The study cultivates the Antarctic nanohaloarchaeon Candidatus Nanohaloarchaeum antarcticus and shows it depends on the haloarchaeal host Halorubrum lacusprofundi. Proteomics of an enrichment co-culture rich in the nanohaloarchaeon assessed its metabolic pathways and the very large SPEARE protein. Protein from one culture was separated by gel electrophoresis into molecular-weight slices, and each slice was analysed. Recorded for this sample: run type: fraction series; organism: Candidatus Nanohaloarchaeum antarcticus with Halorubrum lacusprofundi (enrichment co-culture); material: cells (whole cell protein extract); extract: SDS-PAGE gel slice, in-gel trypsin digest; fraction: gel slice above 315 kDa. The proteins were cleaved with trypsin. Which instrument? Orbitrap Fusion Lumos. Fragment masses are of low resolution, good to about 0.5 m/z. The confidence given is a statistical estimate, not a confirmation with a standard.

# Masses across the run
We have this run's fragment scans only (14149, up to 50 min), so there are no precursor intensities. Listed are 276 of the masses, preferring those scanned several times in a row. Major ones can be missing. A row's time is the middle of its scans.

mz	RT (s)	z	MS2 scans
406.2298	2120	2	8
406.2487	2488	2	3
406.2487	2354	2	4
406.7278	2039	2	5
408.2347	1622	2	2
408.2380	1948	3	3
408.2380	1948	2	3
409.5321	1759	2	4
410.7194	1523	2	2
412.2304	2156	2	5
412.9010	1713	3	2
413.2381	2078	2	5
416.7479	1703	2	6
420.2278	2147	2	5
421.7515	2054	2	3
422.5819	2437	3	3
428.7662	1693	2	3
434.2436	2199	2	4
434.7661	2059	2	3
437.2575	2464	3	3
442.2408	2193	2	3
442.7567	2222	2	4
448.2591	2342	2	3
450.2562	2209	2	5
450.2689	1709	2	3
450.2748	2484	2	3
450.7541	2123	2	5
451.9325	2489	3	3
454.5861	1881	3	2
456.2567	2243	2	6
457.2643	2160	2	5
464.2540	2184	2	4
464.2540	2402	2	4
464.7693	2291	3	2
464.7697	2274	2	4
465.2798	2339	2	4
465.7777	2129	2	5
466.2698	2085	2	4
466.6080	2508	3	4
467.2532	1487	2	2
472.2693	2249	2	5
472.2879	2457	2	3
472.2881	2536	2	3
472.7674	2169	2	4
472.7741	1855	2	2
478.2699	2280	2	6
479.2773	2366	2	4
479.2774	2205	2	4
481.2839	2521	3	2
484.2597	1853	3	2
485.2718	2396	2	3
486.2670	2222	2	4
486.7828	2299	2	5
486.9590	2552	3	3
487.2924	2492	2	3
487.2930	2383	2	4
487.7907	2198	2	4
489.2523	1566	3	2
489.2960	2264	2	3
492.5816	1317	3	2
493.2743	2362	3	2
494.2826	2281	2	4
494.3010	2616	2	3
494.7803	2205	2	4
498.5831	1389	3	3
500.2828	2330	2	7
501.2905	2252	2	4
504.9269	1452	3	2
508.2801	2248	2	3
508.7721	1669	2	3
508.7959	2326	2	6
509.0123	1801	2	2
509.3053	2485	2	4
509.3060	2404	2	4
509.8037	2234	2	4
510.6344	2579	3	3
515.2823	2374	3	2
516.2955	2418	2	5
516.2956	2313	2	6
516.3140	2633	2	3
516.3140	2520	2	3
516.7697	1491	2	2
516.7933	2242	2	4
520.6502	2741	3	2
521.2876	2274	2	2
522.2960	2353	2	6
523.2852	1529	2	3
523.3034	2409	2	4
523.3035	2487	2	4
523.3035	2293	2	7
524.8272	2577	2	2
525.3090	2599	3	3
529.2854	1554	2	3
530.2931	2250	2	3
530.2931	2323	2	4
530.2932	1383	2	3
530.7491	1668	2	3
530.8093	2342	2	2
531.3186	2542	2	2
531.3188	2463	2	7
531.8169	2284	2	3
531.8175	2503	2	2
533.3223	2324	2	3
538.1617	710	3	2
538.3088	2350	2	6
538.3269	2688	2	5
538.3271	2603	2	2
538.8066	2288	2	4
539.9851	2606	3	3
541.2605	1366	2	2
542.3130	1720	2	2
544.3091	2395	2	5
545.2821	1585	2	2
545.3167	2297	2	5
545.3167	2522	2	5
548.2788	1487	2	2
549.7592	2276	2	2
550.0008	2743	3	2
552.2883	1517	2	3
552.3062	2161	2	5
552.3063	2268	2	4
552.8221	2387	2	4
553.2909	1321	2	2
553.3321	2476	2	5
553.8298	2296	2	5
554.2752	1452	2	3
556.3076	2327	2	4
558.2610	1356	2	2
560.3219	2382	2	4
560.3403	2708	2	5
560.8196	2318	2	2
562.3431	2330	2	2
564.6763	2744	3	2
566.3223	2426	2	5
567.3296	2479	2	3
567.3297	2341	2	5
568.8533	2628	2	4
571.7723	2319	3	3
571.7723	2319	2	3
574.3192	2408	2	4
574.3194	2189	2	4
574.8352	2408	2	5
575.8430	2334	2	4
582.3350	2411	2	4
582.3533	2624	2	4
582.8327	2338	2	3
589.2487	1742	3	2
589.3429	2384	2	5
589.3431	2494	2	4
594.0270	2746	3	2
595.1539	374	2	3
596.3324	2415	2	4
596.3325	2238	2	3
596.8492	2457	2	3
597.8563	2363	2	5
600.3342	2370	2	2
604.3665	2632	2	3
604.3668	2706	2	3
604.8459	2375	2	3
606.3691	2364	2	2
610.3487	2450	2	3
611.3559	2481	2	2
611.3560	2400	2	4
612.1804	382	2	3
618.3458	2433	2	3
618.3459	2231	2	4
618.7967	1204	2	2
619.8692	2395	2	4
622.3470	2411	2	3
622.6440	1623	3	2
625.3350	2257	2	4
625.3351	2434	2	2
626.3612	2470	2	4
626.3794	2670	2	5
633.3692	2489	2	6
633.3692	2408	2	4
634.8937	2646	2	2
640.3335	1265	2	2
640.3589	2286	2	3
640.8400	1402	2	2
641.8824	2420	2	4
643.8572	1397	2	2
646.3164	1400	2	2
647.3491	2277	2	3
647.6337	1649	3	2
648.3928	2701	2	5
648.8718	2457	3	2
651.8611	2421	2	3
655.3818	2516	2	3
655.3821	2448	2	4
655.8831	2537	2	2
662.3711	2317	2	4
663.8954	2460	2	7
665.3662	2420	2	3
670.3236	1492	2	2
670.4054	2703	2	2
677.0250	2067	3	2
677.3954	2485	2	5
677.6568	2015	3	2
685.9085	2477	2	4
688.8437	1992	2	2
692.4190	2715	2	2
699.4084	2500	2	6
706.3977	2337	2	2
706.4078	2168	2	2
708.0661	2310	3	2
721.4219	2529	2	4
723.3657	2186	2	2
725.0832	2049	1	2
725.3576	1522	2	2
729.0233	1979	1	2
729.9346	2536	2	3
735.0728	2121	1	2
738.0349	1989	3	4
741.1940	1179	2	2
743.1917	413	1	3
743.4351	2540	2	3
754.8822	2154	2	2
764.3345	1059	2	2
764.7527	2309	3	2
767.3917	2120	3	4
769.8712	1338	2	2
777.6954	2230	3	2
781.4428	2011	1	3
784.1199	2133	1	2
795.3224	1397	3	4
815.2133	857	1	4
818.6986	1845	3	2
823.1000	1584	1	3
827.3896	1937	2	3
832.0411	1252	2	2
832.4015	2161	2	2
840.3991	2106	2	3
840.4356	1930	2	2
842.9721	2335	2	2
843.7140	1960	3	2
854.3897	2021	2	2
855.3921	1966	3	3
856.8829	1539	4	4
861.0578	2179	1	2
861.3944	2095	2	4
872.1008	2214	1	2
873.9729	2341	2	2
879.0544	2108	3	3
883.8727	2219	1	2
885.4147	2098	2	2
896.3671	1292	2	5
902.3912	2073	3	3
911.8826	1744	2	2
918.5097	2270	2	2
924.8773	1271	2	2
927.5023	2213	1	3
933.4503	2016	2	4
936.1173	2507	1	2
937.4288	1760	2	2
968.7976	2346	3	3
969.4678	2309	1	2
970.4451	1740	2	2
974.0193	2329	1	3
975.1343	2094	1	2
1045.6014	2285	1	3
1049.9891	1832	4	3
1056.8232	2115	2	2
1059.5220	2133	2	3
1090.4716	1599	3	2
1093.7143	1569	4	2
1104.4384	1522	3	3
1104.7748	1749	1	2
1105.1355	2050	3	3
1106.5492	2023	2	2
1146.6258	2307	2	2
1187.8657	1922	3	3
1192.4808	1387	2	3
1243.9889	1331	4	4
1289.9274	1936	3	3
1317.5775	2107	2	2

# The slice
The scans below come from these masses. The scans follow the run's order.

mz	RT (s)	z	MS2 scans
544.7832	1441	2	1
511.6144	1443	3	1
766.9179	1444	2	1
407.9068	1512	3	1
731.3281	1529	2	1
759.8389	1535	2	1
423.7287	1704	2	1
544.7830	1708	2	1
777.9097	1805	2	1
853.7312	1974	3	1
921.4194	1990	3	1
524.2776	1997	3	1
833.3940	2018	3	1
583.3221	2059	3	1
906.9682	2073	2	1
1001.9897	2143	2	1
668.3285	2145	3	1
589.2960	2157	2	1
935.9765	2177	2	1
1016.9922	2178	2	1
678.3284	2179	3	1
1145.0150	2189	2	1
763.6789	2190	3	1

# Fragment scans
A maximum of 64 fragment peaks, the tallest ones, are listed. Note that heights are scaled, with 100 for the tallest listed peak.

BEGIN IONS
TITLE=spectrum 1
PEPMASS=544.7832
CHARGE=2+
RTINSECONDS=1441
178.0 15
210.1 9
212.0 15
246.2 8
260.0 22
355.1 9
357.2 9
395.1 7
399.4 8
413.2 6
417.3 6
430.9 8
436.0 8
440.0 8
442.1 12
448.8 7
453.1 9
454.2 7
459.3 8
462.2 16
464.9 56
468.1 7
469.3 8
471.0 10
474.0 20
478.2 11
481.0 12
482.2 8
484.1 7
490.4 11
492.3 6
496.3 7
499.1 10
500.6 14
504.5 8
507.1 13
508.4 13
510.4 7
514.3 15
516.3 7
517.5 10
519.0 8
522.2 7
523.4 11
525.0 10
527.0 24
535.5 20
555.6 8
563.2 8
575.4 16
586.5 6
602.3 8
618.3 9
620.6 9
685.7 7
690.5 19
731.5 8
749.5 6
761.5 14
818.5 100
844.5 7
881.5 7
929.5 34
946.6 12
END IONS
Annotation:
* 246.2 = y2
* 462.2 = y4
* 575.4 = y5
* 690.5 = y6
* 761.5 = y7
* 818.5 = y8
* 946.6 = y9
* 474.0 = y9²⁺
* 399.4 = b5
* 514.3 = b6
* 929.5 = y9-NH3
* 464.9 = y9-H2O²⁺
* 496.3 = b6-H2O
Shortlist:
- AAQGADLSEVK [0.99]

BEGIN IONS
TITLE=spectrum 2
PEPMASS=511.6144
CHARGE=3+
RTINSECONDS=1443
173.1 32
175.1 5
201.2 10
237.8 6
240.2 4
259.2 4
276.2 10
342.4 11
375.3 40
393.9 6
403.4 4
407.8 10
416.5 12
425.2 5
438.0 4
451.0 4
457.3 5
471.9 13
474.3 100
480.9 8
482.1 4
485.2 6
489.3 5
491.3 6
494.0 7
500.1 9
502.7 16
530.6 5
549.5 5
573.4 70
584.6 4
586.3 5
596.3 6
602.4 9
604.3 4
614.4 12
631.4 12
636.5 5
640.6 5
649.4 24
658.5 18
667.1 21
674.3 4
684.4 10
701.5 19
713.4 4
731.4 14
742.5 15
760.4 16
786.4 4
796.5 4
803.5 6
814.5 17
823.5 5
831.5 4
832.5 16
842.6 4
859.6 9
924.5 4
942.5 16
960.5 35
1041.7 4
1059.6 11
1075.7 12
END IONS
Annotation:
* 175.1 = y1
* 276.2 = y2
* 375.3 = y3
* 474.3 = y4
* 237.8 = y4²⁺
* 573.4 = y5
* 701.5 = y6
* 859.6 = y8
* 1075.7 = y10
* 602.4 = y11²⁺
* 667.1 = y12²⁺
* 201.2 = b2
* 674.3 = b6
* 731.4 = b7
* 832.5 = b8
* 960.5 = b9
* 480.9 = b9²⁺
* 1059.6 = b10
* 259.2 = y2-NH3
* 457.3 = y4-NH3
* 684.4 = y6-NH3
* 842.6 = y8-NH3
* 713.4 = b7-H2O
* 407.8 = b8-H2O²⁺
* 942.5 = b9-H2O
* 471.9 = b9-H2O²⁺
* 173.1 = a2
Shortlist:
- SIEKTDGTQVVVTR [0.99]

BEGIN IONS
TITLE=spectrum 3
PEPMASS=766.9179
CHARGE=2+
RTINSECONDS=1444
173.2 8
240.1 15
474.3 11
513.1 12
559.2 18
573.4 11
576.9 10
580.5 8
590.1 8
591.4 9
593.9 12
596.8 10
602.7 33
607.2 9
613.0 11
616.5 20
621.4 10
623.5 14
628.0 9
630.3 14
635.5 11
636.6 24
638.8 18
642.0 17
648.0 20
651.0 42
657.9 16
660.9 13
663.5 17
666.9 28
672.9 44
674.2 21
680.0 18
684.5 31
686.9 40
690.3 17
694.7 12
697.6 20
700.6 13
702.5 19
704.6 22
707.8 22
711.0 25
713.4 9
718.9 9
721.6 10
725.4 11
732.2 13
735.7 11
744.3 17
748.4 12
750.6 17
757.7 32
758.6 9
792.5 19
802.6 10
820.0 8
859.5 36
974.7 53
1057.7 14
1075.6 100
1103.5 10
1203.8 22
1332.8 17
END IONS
The same neutral mass as scan 2, in a different charge state and at about the same time. Shared peaks include that scan's y4, y5, y8, y10, y11²⁺ and y12²⁺.
Annotation:
* 474.3 = y4
* 573.4 = y5
* 802.6 = y7
* 859.5 = y8
* 974.7 = y9
* 1075.6 = y10
* 1203.8 = y11
* 602.7 = y11²⁺
* 1332.8 = y12
* 666.9 = y12²⁺
* 559.2 = b5
* 713.4 = b7-H2O
* 173.2 = a2
* 757.7 = parent-H2O²⁺
Shortlist:
- SIEKTDGTQVVVTR [0.99]

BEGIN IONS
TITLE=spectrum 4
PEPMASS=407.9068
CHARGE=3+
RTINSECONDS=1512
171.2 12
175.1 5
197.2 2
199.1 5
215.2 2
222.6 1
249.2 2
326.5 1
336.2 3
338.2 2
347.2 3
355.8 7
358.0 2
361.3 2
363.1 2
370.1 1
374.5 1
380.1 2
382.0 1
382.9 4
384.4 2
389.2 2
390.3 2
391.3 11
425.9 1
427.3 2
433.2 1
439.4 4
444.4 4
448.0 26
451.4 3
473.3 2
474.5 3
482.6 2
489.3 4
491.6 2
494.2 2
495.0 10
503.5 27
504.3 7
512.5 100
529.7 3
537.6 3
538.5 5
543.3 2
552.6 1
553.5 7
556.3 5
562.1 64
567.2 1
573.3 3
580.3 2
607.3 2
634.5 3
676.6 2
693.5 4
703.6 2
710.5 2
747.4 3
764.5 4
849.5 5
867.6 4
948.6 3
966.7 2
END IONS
Annotation:
* 175.1 = y1
* 444.4 = y3
* 573.3 = y4
* 710.5 = y5
* 355.8 = y5²⁺
* 391.3 = y6²⁺
* 448.0 = y7²⁺
* 512.5 = y8²⁺
* 562.1 = y9²⁺
* 199.1 = b2
* 556.3 = y4-NH3
* 503.5 = y8-H2O²⁺
* 171.2 = a2
Shortlist:
- VVELAHELRR [0.99]

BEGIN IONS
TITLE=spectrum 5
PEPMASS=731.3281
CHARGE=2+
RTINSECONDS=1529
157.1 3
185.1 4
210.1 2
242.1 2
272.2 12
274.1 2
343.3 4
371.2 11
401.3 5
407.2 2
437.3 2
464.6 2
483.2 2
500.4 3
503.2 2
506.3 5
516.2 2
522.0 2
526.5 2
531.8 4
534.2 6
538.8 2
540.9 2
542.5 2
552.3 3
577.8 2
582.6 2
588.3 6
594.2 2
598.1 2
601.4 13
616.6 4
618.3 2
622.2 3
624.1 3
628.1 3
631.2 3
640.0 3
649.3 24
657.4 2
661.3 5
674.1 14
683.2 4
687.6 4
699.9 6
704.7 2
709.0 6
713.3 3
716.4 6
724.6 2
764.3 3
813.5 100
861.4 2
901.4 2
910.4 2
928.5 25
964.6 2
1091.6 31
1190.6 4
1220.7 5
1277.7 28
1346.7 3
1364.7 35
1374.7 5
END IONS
Annotation:
* 272.2 = y2
* 401.3 = y3
* 500.4 = y4
* 601.4 = y5
* 716.4 = y6
* 813.5 = y7
* 928.5 = y8
* 1091.6 = y9
* 1220.7 = y10
* 1277.7 = y11
* 1364.7 = y12
* 185.1 = b2
* 242.1 = b3
* 371.2 = b4
* 534.2 = b5
* 649.3 = b6
* 861.4 = b8
* 1190.6 = b11
* 1346.7 = y12-H2O
* 674.1 = y12-H2O²⁺
* 516.2 = b5-H2O
* 631.2 = b6-H2O
* 343.3 = a4
* 506.3 = a5
Shortlist:
- PSGEYDPDTVEPR [0.99]

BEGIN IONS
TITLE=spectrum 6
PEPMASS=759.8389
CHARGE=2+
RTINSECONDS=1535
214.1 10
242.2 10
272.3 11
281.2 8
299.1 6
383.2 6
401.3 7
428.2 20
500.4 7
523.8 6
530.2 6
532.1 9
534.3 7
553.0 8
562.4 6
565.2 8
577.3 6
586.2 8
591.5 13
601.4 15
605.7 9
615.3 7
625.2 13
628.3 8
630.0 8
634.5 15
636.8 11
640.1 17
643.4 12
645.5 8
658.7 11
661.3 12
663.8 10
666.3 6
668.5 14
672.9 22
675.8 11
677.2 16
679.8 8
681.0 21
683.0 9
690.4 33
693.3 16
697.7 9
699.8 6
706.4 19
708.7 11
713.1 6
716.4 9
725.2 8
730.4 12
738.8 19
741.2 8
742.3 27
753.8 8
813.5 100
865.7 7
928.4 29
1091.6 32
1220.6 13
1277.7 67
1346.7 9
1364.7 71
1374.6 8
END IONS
Against scan 5, the neutral mass is about 57.02 Da heavier. Shared peaks include scan 5's y5, y6, y7, y8, y9, y10, y11 and y12. Moved by the same mass: scan 5's b2 to 242.2, b3 to 299.1, b4 to 428.2, b6 to 706.4.
Annotation:
* 272.3 = y2
* 401.3 = y3
* 500.4 = y4
* 601.4 = y5
* 716.4 = y6
* 813.5 = y7
* 928.4 = y8
* 1091.6 = y9
* 1220.6 = y10
* 1277.7 = y11
* 1364.7 = y12
* 683.0 = y12²⁺
* 242.2 = b2
* 299.1 = b3
* 428.2 = b4
* 706.4 = b6
* 383.2 = y3-H2O
* 1346.7 = y12-H2O
* 281.2 = b3-H2O
* 214.1 = a2
Shortlist:
- (cam)-PSGEYDPDTVEPR [0.85]

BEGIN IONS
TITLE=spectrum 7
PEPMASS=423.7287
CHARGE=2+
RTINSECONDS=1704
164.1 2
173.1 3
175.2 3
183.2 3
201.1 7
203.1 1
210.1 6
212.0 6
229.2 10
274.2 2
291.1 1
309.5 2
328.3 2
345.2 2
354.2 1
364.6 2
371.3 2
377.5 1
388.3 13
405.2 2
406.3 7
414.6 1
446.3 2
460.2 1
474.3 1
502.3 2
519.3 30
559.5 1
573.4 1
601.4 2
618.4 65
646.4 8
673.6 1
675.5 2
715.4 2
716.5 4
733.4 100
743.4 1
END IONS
Annotation:
* 175.2 = y1
* 274.2 = y2
* 388.3 = y3
* 519.3 = y4
* 618.4 = y5
* 733.4 = y6
* 229.2 = b2
* 328.3 = b3
* 371.3 = y3-NH3
* 601.4 = y5-NH3
* 715.4 = y6-H2O
* 716.5 = y6-NH3
* 201.1 = a2
Shortlist:
- IDVMNVR [0.99]

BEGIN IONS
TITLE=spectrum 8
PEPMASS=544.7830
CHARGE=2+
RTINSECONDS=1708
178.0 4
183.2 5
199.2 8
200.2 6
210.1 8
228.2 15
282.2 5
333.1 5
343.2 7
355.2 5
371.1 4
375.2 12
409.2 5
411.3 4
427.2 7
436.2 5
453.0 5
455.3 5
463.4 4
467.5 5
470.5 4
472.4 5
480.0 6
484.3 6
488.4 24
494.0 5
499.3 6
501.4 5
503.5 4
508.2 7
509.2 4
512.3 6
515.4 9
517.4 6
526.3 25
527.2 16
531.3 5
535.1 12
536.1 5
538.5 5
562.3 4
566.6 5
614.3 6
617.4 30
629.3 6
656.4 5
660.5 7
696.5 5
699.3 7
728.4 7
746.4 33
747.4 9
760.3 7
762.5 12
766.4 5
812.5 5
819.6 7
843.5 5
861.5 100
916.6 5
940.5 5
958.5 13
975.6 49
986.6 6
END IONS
Annotation:
* 375.2 = y3
* 488.4 = y4
* 617.4 = y5
* 746.4 = y6
* 861.5 = y7
* 975.6 = y8
* 228.2 = b2
* 343.2 = b3
* 728.4 = y6-H2O
* 843.5 = y7-H2O
* 958.5 = y8-NH3
* 210.1 = b2-H2O
* 455.3 = b4-NH3
* 747.4 = y6 iso1
Shortlist:
- LNDEELSIR [0.99]

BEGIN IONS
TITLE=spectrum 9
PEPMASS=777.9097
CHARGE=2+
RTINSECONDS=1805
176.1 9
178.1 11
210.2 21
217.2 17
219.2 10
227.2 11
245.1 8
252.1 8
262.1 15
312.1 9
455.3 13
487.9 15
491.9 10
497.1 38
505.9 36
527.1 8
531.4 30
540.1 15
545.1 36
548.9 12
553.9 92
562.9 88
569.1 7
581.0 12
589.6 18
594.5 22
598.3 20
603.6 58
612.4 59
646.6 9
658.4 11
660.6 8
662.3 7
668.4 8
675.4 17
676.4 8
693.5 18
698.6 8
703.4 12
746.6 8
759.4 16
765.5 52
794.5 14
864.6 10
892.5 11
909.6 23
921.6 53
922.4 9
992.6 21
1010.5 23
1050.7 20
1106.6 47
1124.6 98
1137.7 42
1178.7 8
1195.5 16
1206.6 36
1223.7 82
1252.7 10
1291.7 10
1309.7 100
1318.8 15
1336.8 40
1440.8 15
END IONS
Annotation: no ion series assigned
Shortlist: no peptide assigned

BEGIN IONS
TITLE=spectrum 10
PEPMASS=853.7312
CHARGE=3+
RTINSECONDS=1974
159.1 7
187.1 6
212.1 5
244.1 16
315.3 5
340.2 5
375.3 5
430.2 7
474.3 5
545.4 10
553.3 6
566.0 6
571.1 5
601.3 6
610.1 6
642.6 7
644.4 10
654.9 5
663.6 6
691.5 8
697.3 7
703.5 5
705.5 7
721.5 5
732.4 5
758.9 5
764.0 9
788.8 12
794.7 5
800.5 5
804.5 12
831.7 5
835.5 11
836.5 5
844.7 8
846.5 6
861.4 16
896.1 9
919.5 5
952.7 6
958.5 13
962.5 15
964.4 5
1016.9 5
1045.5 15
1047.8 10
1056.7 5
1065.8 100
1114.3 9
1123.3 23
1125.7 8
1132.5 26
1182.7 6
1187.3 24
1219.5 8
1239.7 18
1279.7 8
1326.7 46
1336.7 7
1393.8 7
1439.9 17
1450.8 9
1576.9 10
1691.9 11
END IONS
Annotation:
* 375.3 = y3
* 474.3 = y4
* 545.4 = y5
* 644.4 = y6
* 804.5 = y7
* 861.4 = y8
* 962.5 = y9
* 1125.7 = y10
* 1182.7 = y11
* 1239.7 = y12
* 1326.7 = y13
* 1439.9 = y14
* 1576.9 = y15
* 788.8 = y15²⁺
* 1691.9 = y16
* 846.5 = y16²⁺
* 896.1 = y17²⁺
* 952.7 = y18²⁺
* 1016.9 = y19²⁺
* 1065.8 = y20²⁺
* 1123.3 = y21²⁺
* 1187.3 = y23²⁺
* 187.1 = b2
* 244.1 = b3
* 315.3 = b4
* 430.2 = b5
* 958.5 = b19²⁺
* 654.9 = y13-H2O²⁺
* 1056.7 = y20-H2O²⁺
* 1114.3 = y21-H2O²⁺
* 159.1 = a2
Shortlist:
- DAGADPEIVDHLSGGYTGC(cam)VAVAER [0.99]

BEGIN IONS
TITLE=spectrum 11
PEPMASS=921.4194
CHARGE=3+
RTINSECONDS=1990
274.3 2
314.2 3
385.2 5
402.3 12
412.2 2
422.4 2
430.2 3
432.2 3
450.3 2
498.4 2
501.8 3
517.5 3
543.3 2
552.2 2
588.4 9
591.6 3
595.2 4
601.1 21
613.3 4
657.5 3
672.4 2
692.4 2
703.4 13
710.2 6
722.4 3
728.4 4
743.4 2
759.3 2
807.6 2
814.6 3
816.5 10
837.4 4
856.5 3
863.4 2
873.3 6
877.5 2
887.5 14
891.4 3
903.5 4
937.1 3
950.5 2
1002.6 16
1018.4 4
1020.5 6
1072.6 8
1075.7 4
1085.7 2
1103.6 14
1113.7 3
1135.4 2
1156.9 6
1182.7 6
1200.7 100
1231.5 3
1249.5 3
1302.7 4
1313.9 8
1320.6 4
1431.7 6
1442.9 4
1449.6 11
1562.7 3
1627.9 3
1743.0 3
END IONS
Annotation:
* 402.3 = y3
* 517.5 = y4
* 588.4 = y5
* 703.4 = y6
* 816.5 = y7
* 887.5 = y8
* 1002.6 = y9
* 501.8 = y9²⁺
* 1103.6 = y10
* 1200.7 = y11
* 601.1 = y11²⁺
* 1313.9 = y12
* 657.5 = y12²⁺
* 1442.9 = y13
* 1627.9 = y16
* 814.6 = y16²⁺
* 1743.0 = y17
* 1075.7 = y20²⁺
* 1302.7 = y24²⁺
* 450.3 = b5
* 613.3 = b6
* 728.4 = b7
* 891.4 = b8
* 1020.5 = b9
* 1135.4 = b10
* 1249.5 = b12
* 1320.6 = b13
* 1449.6 = b14
* 1562.7 = b15
* 1085.7 = y10-H2O
* 1182.7 = y11-H2O
* 432.2 = b5-H2O
* 595.2 = b6-H2O
* 1231.5 = b12-H2O
* 1431.7 = b14-H2O
Shortlist:
- TGSGFYDYEN(deam)GGAEIPTDAIDADVRK [0.98]

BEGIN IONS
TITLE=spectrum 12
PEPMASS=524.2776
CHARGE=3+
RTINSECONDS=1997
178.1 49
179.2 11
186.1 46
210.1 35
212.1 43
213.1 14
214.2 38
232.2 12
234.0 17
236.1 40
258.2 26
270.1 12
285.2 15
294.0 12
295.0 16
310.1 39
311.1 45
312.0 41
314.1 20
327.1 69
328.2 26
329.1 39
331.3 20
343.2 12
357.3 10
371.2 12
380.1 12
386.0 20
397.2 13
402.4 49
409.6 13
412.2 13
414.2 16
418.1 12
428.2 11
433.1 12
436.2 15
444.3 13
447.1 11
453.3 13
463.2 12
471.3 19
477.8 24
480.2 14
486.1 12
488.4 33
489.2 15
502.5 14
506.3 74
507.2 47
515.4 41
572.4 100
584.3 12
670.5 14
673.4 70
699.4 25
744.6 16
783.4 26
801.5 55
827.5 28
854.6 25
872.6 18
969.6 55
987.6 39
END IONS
Annotation:
* 232.2 = y2
* 331.3 = y3
* 402.4 = y4
* 515.4 = y5
* 258.2 = y5²⁺
* 572.4 = y6
* 673.4 = y7
* 744.6 = y8
* 801.5 = y9
* 872.6 = y10
* 987.6 = y11
* 214.2 = b2
* 285.2 = b3
* 471.3 = b5
* 584.3 = b6
* 699.4 = b7
* 386.0 = b8²⁺
* 827.5 = b9
* 414.2 = b9²⁺
* 453.3 = b5-H2O
* 186.1 = a2
* 670.5 = b15²⁺ or y15-H2O²⁺
Shortlist:
- NVADAIDAGATGLAVGR [0.99]

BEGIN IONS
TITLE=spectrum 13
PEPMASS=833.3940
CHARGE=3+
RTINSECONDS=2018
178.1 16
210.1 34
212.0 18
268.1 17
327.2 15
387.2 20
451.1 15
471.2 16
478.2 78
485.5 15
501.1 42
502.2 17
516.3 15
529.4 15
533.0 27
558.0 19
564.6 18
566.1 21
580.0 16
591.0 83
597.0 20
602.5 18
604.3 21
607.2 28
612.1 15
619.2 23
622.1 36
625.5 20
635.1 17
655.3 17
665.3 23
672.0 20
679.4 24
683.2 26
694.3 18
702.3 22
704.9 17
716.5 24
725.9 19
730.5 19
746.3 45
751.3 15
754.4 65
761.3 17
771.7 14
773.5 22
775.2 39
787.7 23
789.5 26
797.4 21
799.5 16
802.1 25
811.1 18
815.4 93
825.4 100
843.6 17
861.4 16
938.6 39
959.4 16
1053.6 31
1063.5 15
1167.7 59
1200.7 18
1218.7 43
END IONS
Annotation:
* 478.2 = y4
* 607.2 = y5
* 754.4 = y6
* 825.4 = y7
* 938.6 = y8
* 1053.6 = y9
* 1167.7 = y10
* 387.2 = b4
* 602.5 = b7
* 861.4 = b10
* 1218.7 = b14
Shortlist:
- VSVTGSADGSGQGDINDLAFEPAYK [0.90]

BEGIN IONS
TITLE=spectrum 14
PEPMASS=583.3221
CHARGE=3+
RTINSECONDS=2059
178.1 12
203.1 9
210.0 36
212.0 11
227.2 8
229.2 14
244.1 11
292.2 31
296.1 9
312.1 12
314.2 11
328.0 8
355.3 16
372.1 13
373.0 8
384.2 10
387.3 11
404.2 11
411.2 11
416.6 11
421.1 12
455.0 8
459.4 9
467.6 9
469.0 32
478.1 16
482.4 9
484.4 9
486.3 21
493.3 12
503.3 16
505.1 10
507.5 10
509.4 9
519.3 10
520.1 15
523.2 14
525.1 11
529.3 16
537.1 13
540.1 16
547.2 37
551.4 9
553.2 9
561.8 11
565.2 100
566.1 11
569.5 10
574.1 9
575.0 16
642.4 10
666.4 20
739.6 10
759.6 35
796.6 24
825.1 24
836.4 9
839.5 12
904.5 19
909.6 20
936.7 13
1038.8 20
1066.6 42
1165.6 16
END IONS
Annotation:
* 387.3 = y3
* 486.3 = y4
* 292.2 = y5²⁺
* 739.6 = y7
* 796.6 = y8
* 909.6 = y9
* 1038.8 = y10
* 520.1 = y10²⁺
* 469.0 = y13³⁺
* 759.6 = y14²⁺
* 825.1 = y15²⁺
* 839.5 = b7
* 1066.6 = b10
* 1165.6 = b11
* 203.1 = a2
Shortlist:
- VMNDLHEIGGVPVVLR [0.99]

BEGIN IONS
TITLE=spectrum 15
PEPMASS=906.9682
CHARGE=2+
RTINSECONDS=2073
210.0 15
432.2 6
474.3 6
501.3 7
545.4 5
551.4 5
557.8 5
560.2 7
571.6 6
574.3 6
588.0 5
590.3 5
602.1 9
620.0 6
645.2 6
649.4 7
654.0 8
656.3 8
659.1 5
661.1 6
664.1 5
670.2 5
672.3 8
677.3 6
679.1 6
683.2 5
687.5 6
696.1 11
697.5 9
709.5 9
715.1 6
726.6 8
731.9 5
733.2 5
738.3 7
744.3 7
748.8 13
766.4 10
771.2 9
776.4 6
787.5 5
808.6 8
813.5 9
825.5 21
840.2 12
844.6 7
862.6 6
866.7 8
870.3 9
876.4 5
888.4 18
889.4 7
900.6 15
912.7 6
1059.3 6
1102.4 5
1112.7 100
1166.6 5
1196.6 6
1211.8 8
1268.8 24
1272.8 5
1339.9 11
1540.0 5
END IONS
Annotation:
* 432.2 = y4
* 900.6 = y9
* 1112.7 = y11
* 1211.8 = y12
* 1268.8 = y13
* 1339.9 = y14
* 1540.0 = y16
* 474.3 = b4
* 545.4 = b5
* 726.6 = y7-H2O
* 825.5 = y8-H2O
* 574.3 = a6
Shortlist:
- LC(cam)EAAGVPDGVVNVVTGR [0.99]

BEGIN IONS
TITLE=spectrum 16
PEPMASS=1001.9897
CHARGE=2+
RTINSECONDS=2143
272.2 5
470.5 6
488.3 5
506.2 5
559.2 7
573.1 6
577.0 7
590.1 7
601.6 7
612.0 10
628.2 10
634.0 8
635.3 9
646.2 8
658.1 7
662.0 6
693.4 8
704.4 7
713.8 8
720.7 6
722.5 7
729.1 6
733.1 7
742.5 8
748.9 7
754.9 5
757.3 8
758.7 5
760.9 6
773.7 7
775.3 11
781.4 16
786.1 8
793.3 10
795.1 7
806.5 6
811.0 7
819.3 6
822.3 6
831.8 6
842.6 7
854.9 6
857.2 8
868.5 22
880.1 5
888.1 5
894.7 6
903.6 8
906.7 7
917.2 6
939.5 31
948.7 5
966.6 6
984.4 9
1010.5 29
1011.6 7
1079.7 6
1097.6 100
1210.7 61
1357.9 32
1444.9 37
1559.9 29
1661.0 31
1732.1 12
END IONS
Annotation:
* 506.2 = y4
* 781.4 = y6
* 868.5 = y7
* 939.5 = y8
* 1010.5 = y9
* 1097.6 = y10
* 1210.7 = y11
* 1357.9 = y12
* 1444.9 = y13
* 1559.9 = y14
* 1661.0 = y15
* 1732.1 = y16
* 966.6 = y18²⁺
* 272.2 = b3
* 559.2 = b6
* 646.2 = b7
* 793.3 = b8
* 906.7 = b9
* 488.3 = y4-H2O
* 1079.7 = y10-H2O
* 713.8 = y13-H2O²⁺
* 628.2 = b7-H2O
* 775.3 = b8-H2O
* 1011.6 = y9 iso1
Shortlist:
- ASLATDSFISAASFQETTR [0.99]

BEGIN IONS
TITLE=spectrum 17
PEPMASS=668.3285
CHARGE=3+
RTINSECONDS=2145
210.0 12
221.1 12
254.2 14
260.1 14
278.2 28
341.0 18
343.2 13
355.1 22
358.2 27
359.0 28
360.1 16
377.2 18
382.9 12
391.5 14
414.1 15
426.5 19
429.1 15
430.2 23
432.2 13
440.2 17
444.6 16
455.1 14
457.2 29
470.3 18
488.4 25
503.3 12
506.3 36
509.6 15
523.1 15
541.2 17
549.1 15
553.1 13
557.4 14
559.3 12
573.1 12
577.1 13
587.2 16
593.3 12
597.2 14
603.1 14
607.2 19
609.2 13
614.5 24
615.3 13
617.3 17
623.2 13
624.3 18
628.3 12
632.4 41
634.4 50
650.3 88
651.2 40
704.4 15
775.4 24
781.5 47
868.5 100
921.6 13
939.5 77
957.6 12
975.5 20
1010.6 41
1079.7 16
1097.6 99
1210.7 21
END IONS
Same neutral mass as scan 16, at another charge and at about the same time. The peaks in common include that scan's b6, y4, y6, y7, y8, y9, y10 and y11.
Annotation:
* 377.2 = y3
* 506.3 = y4
* 634.4 = y5
* 781.5 = y6
* 391.5 = y6²⁺
* 868.5 = y7
* 939.5 = y8
* 470.3 = y8²⁺
* 1010.6 = y9
* 1097.6 = y10
* 1210.7 = y11
* 343.2 = b4
* 559.3 = b6
* 617.3 = y5-NH3
* 628.3 = b7-H2O
* 975.5 = b10-H2O
* 488.4 = b10-H2O²⁺ or y4-H2O
Shortlist:
- ASLATDSFISAASFQETTR [0.99]

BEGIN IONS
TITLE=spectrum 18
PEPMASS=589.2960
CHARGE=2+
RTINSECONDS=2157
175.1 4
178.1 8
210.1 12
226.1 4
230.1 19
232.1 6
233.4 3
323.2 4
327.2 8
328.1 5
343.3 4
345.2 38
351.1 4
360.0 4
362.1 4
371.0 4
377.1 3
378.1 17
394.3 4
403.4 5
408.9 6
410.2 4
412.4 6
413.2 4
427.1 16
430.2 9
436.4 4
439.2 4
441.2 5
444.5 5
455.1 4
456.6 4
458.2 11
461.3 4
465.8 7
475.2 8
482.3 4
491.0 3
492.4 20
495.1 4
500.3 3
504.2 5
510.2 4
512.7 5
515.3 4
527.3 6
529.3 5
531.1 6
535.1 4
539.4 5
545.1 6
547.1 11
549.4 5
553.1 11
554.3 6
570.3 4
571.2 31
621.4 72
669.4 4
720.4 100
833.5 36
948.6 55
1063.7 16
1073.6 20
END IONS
Annotation:
* 175.1 = y1
* 232.1 = y2
* 492.4 = y4
* 621.4 = y5
* 720.4 = y6
* 833.5 = y7
* 948.6 = y8
* 1063.7 = y9
* 230.1 = b2
* 458.2 = b4
* 441.2 = b4-NH3
* 539.4 = b5-H2O
* 669.4 = b6-NH3
* 430.2 = a4
* 529.3 = a5
* 345.2 = b3 or y3
Shortlist:
- NDDIVEFLGR [0.99]

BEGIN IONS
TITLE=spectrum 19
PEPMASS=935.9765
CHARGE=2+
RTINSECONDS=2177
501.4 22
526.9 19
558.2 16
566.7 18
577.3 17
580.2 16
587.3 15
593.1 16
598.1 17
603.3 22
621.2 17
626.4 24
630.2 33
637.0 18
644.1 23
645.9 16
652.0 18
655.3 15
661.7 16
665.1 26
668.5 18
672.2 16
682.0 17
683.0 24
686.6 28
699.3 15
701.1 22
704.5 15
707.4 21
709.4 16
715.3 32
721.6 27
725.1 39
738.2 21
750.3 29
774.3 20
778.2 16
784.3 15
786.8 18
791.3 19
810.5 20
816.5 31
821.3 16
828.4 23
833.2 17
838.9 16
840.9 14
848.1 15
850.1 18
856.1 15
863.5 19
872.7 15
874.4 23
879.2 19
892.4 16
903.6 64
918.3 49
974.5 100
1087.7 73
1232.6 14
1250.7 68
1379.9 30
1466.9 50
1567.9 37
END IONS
Annotation:
* 501.4 = y4
* 816.5 = y7
* 903.6 = y8
* 974.5 = y9
* 1087.7 = y10
* 1250.7 = y11
* 1379.9 = y12
* 1466.9 = y13
* 1567.9 = y14
* 725.1 = y13-H2O²⁺
* 603.3 = b6-H2O
Shortlist:
- FGVTSEYLASADELQIK [0.99]

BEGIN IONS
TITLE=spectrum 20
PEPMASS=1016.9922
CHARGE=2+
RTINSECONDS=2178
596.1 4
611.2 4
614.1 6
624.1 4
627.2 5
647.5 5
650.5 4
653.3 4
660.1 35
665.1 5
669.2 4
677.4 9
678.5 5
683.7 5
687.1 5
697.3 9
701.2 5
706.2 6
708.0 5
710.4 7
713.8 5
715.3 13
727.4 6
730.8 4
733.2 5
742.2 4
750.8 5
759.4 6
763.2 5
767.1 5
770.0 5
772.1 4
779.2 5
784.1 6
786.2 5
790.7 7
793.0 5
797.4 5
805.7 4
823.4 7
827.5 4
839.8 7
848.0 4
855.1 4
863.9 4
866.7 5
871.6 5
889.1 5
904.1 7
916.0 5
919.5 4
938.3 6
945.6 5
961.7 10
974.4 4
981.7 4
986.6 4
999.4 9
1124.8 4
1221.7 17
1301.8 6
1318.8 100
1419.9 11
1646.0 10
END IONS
Annotation:
* 677.4 = y6
* 790.7 = y7
* 961.7 = y9
* 1124.8 = y10
* 1221.7 = y11
* 1318.8 = y12
* 660.1 = y12²⁺
* 1419.9 = y13
* 1646.0 = y15
* 715.3 = b7
* 1301.8 = y12-NH3
* 697.3 = b7-H2O
* 678.5 = y6 iso1
Shortlist:
- ASNDPETPPYGNIANAVFR [0.99]

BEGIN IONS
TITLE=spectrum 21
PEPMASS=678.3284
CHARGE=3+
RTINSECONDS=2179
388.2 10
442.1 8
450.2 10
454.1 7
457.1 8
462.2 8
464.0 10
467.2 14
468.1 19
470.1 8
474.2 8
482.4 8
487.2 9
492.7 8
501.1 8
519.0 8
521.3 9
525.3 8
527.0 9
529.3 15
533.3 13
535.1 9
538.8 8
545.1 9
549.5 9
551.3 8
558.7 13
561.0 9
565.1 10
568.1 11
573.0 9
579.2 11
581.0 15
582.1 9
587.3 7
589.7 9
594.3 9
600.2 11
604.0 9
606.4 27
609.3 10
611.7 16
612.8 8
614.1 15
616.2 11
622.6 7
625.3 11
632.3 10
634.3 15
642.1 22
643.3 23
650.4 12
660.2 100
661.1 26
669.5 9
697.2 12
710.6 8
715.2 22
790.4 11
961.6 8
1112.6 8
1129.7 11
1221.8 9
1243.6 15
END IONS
The same neutral mass as scan 20, in a different charge state and at about the same time. Recurring here: that scan's b7, y7, y9, y11 and y12²⁺.
Annotation:
* 606.4 = y5
* 790.4 = y7
* 961.6 = y9
* 1221.8 = y11
* 611.7 = y11²⁺
* 660.2 = y12²⁺
* 710.6 = y13²⁺
* 388.2 = b4
* 715.2 = b7
* 1129.7 = b11
* 1243.6 = b12
* 622.6 = b12²⁺
* 467.2 = b5-H2O
Shortlist:
- ASNDPETPPYGNIANAVFR [0.99]

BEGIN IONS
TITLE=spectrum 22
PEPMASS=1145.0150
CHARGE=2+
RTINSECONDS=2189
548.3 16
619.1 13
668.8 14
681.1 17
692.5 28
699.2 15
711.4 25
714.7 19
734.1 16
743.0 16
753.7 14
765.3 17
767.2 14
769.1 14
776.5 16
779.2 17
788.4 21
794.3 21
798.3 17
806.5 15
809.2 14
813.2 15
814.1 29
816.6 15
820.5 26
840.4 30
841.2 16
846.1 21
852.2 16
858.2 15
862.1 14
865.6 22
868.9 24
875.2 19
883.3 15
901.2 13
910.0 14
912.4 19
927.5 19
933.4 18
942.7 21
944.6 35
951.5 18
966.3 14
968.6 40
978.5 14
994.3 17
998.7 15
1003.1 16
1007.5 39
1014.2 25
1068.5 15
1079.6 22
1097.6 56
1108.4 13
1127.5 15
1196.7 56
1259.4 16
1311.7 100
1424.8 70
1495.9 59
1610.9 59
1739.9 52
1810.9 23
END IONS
Annotation:
* 548.3 = y4
* 711.4 = y5
* 840.4 = y6
* 968.6 = y7
* 1097.6 = y8
* 1196.7 = y9
* 1311.7 = y10
* 1424.8 = y11
* 1495.9 = y12
* 1610.9 = y13
* 1739.9 = y14
* 1810.9 = y15
* 1014.2 = y17²⁺
* 794.3 = b7
* 865.6 = b8
* 978.5 = b9
* 1079.6 = y8-H2O
* 776.5 = b7-H2O
Shortlist:
- VYDTAEDALDVEQEYMLER [0.99]

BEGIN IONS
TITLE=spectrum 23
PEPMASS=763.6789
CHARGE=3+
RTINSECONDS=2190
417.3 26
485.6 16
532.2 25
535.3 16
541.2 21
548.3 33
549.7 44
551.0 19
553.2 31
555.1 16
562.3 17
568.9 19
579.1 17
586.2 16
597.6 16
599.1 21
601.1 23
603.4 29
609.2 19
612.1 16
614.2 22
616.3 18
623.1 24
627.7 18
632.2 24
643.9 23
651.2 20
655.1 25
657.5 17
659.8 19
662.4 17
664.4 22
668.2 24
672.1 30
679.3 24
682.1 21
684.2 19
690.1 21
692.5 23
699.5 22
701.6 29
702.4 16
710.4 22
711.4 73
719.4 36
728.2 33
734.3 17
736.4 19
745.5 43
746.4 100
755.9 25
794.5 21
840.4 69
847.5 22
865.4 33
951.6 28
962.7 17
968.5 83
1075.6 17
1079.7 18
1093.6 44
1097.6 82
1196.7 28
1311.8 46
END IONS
The same neutral mass as scan 22, at another charge and at about the same time. Recurring here: scan 22's b8, y4, y5, y6, y7, y8, y9 and y10.
Annotation:
* 417.3 = y3
* 548.3 = y4
* 711.4 = y5
* 840.4 = y6
* 968.5 = y7
* 1097.6 = y8
* 1196.7 = y9
* 599.1 = y9²⁺
* 1311.8 = y10
* 679.3 = b6
* 794.5 = b7
* 865.4 = b8
* 1093.6 = b10
Shortlist:
- VYDTAEDALDVEQEYMLER [0.99]

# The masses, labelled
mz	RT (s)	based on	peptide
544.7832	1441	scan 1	AAQGADLSEVK
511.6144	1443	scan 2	SIEKTDGTQVVVTR
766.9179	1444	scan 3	SIEKTDGTQVVVTR
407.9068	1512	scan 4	VVELAHELRR
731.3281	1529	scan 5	PSGEYDPDTVEPR
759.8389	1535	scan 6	(cam)-PSGEYDPDTVEPR
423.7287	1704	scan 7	IDVMNVR
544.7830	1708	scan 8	LNDEELSIR
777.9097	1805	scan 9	unassigned
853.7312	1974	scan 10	DAGADPEIVDHLSGGYTGC(cam)VAVAER
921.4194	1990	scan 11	TGSGFYDYEN(deam)GGAEIPTDAIDADVRK
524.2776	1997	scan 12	NVADAIDAGATGLAVGR
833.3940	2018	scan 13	VSVTGSADGSGQGDINDLAFEPAYK
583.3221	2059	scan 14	VMNDLHEIGGVPVVLR
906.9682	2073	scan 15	LC(cam)EAAGVPDGVVNVVTGR
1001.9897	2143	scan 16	ASLATDSFISAASFQETTR
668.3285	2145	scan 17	ASLATDSFISAASFQETTR
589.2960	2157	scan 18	NDDIVEFLGR
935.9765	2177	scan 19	FGVTSEYLASADELQIK
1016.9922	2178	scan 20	ASNDPETPPYGNIANAVFR
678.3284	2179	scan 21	ASNDPETPPYGNIANAVFR
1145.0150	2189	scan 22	VYDTAEDALDVEQEYMLER
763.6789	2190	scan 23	VYDTAEDALDVEQEYMLER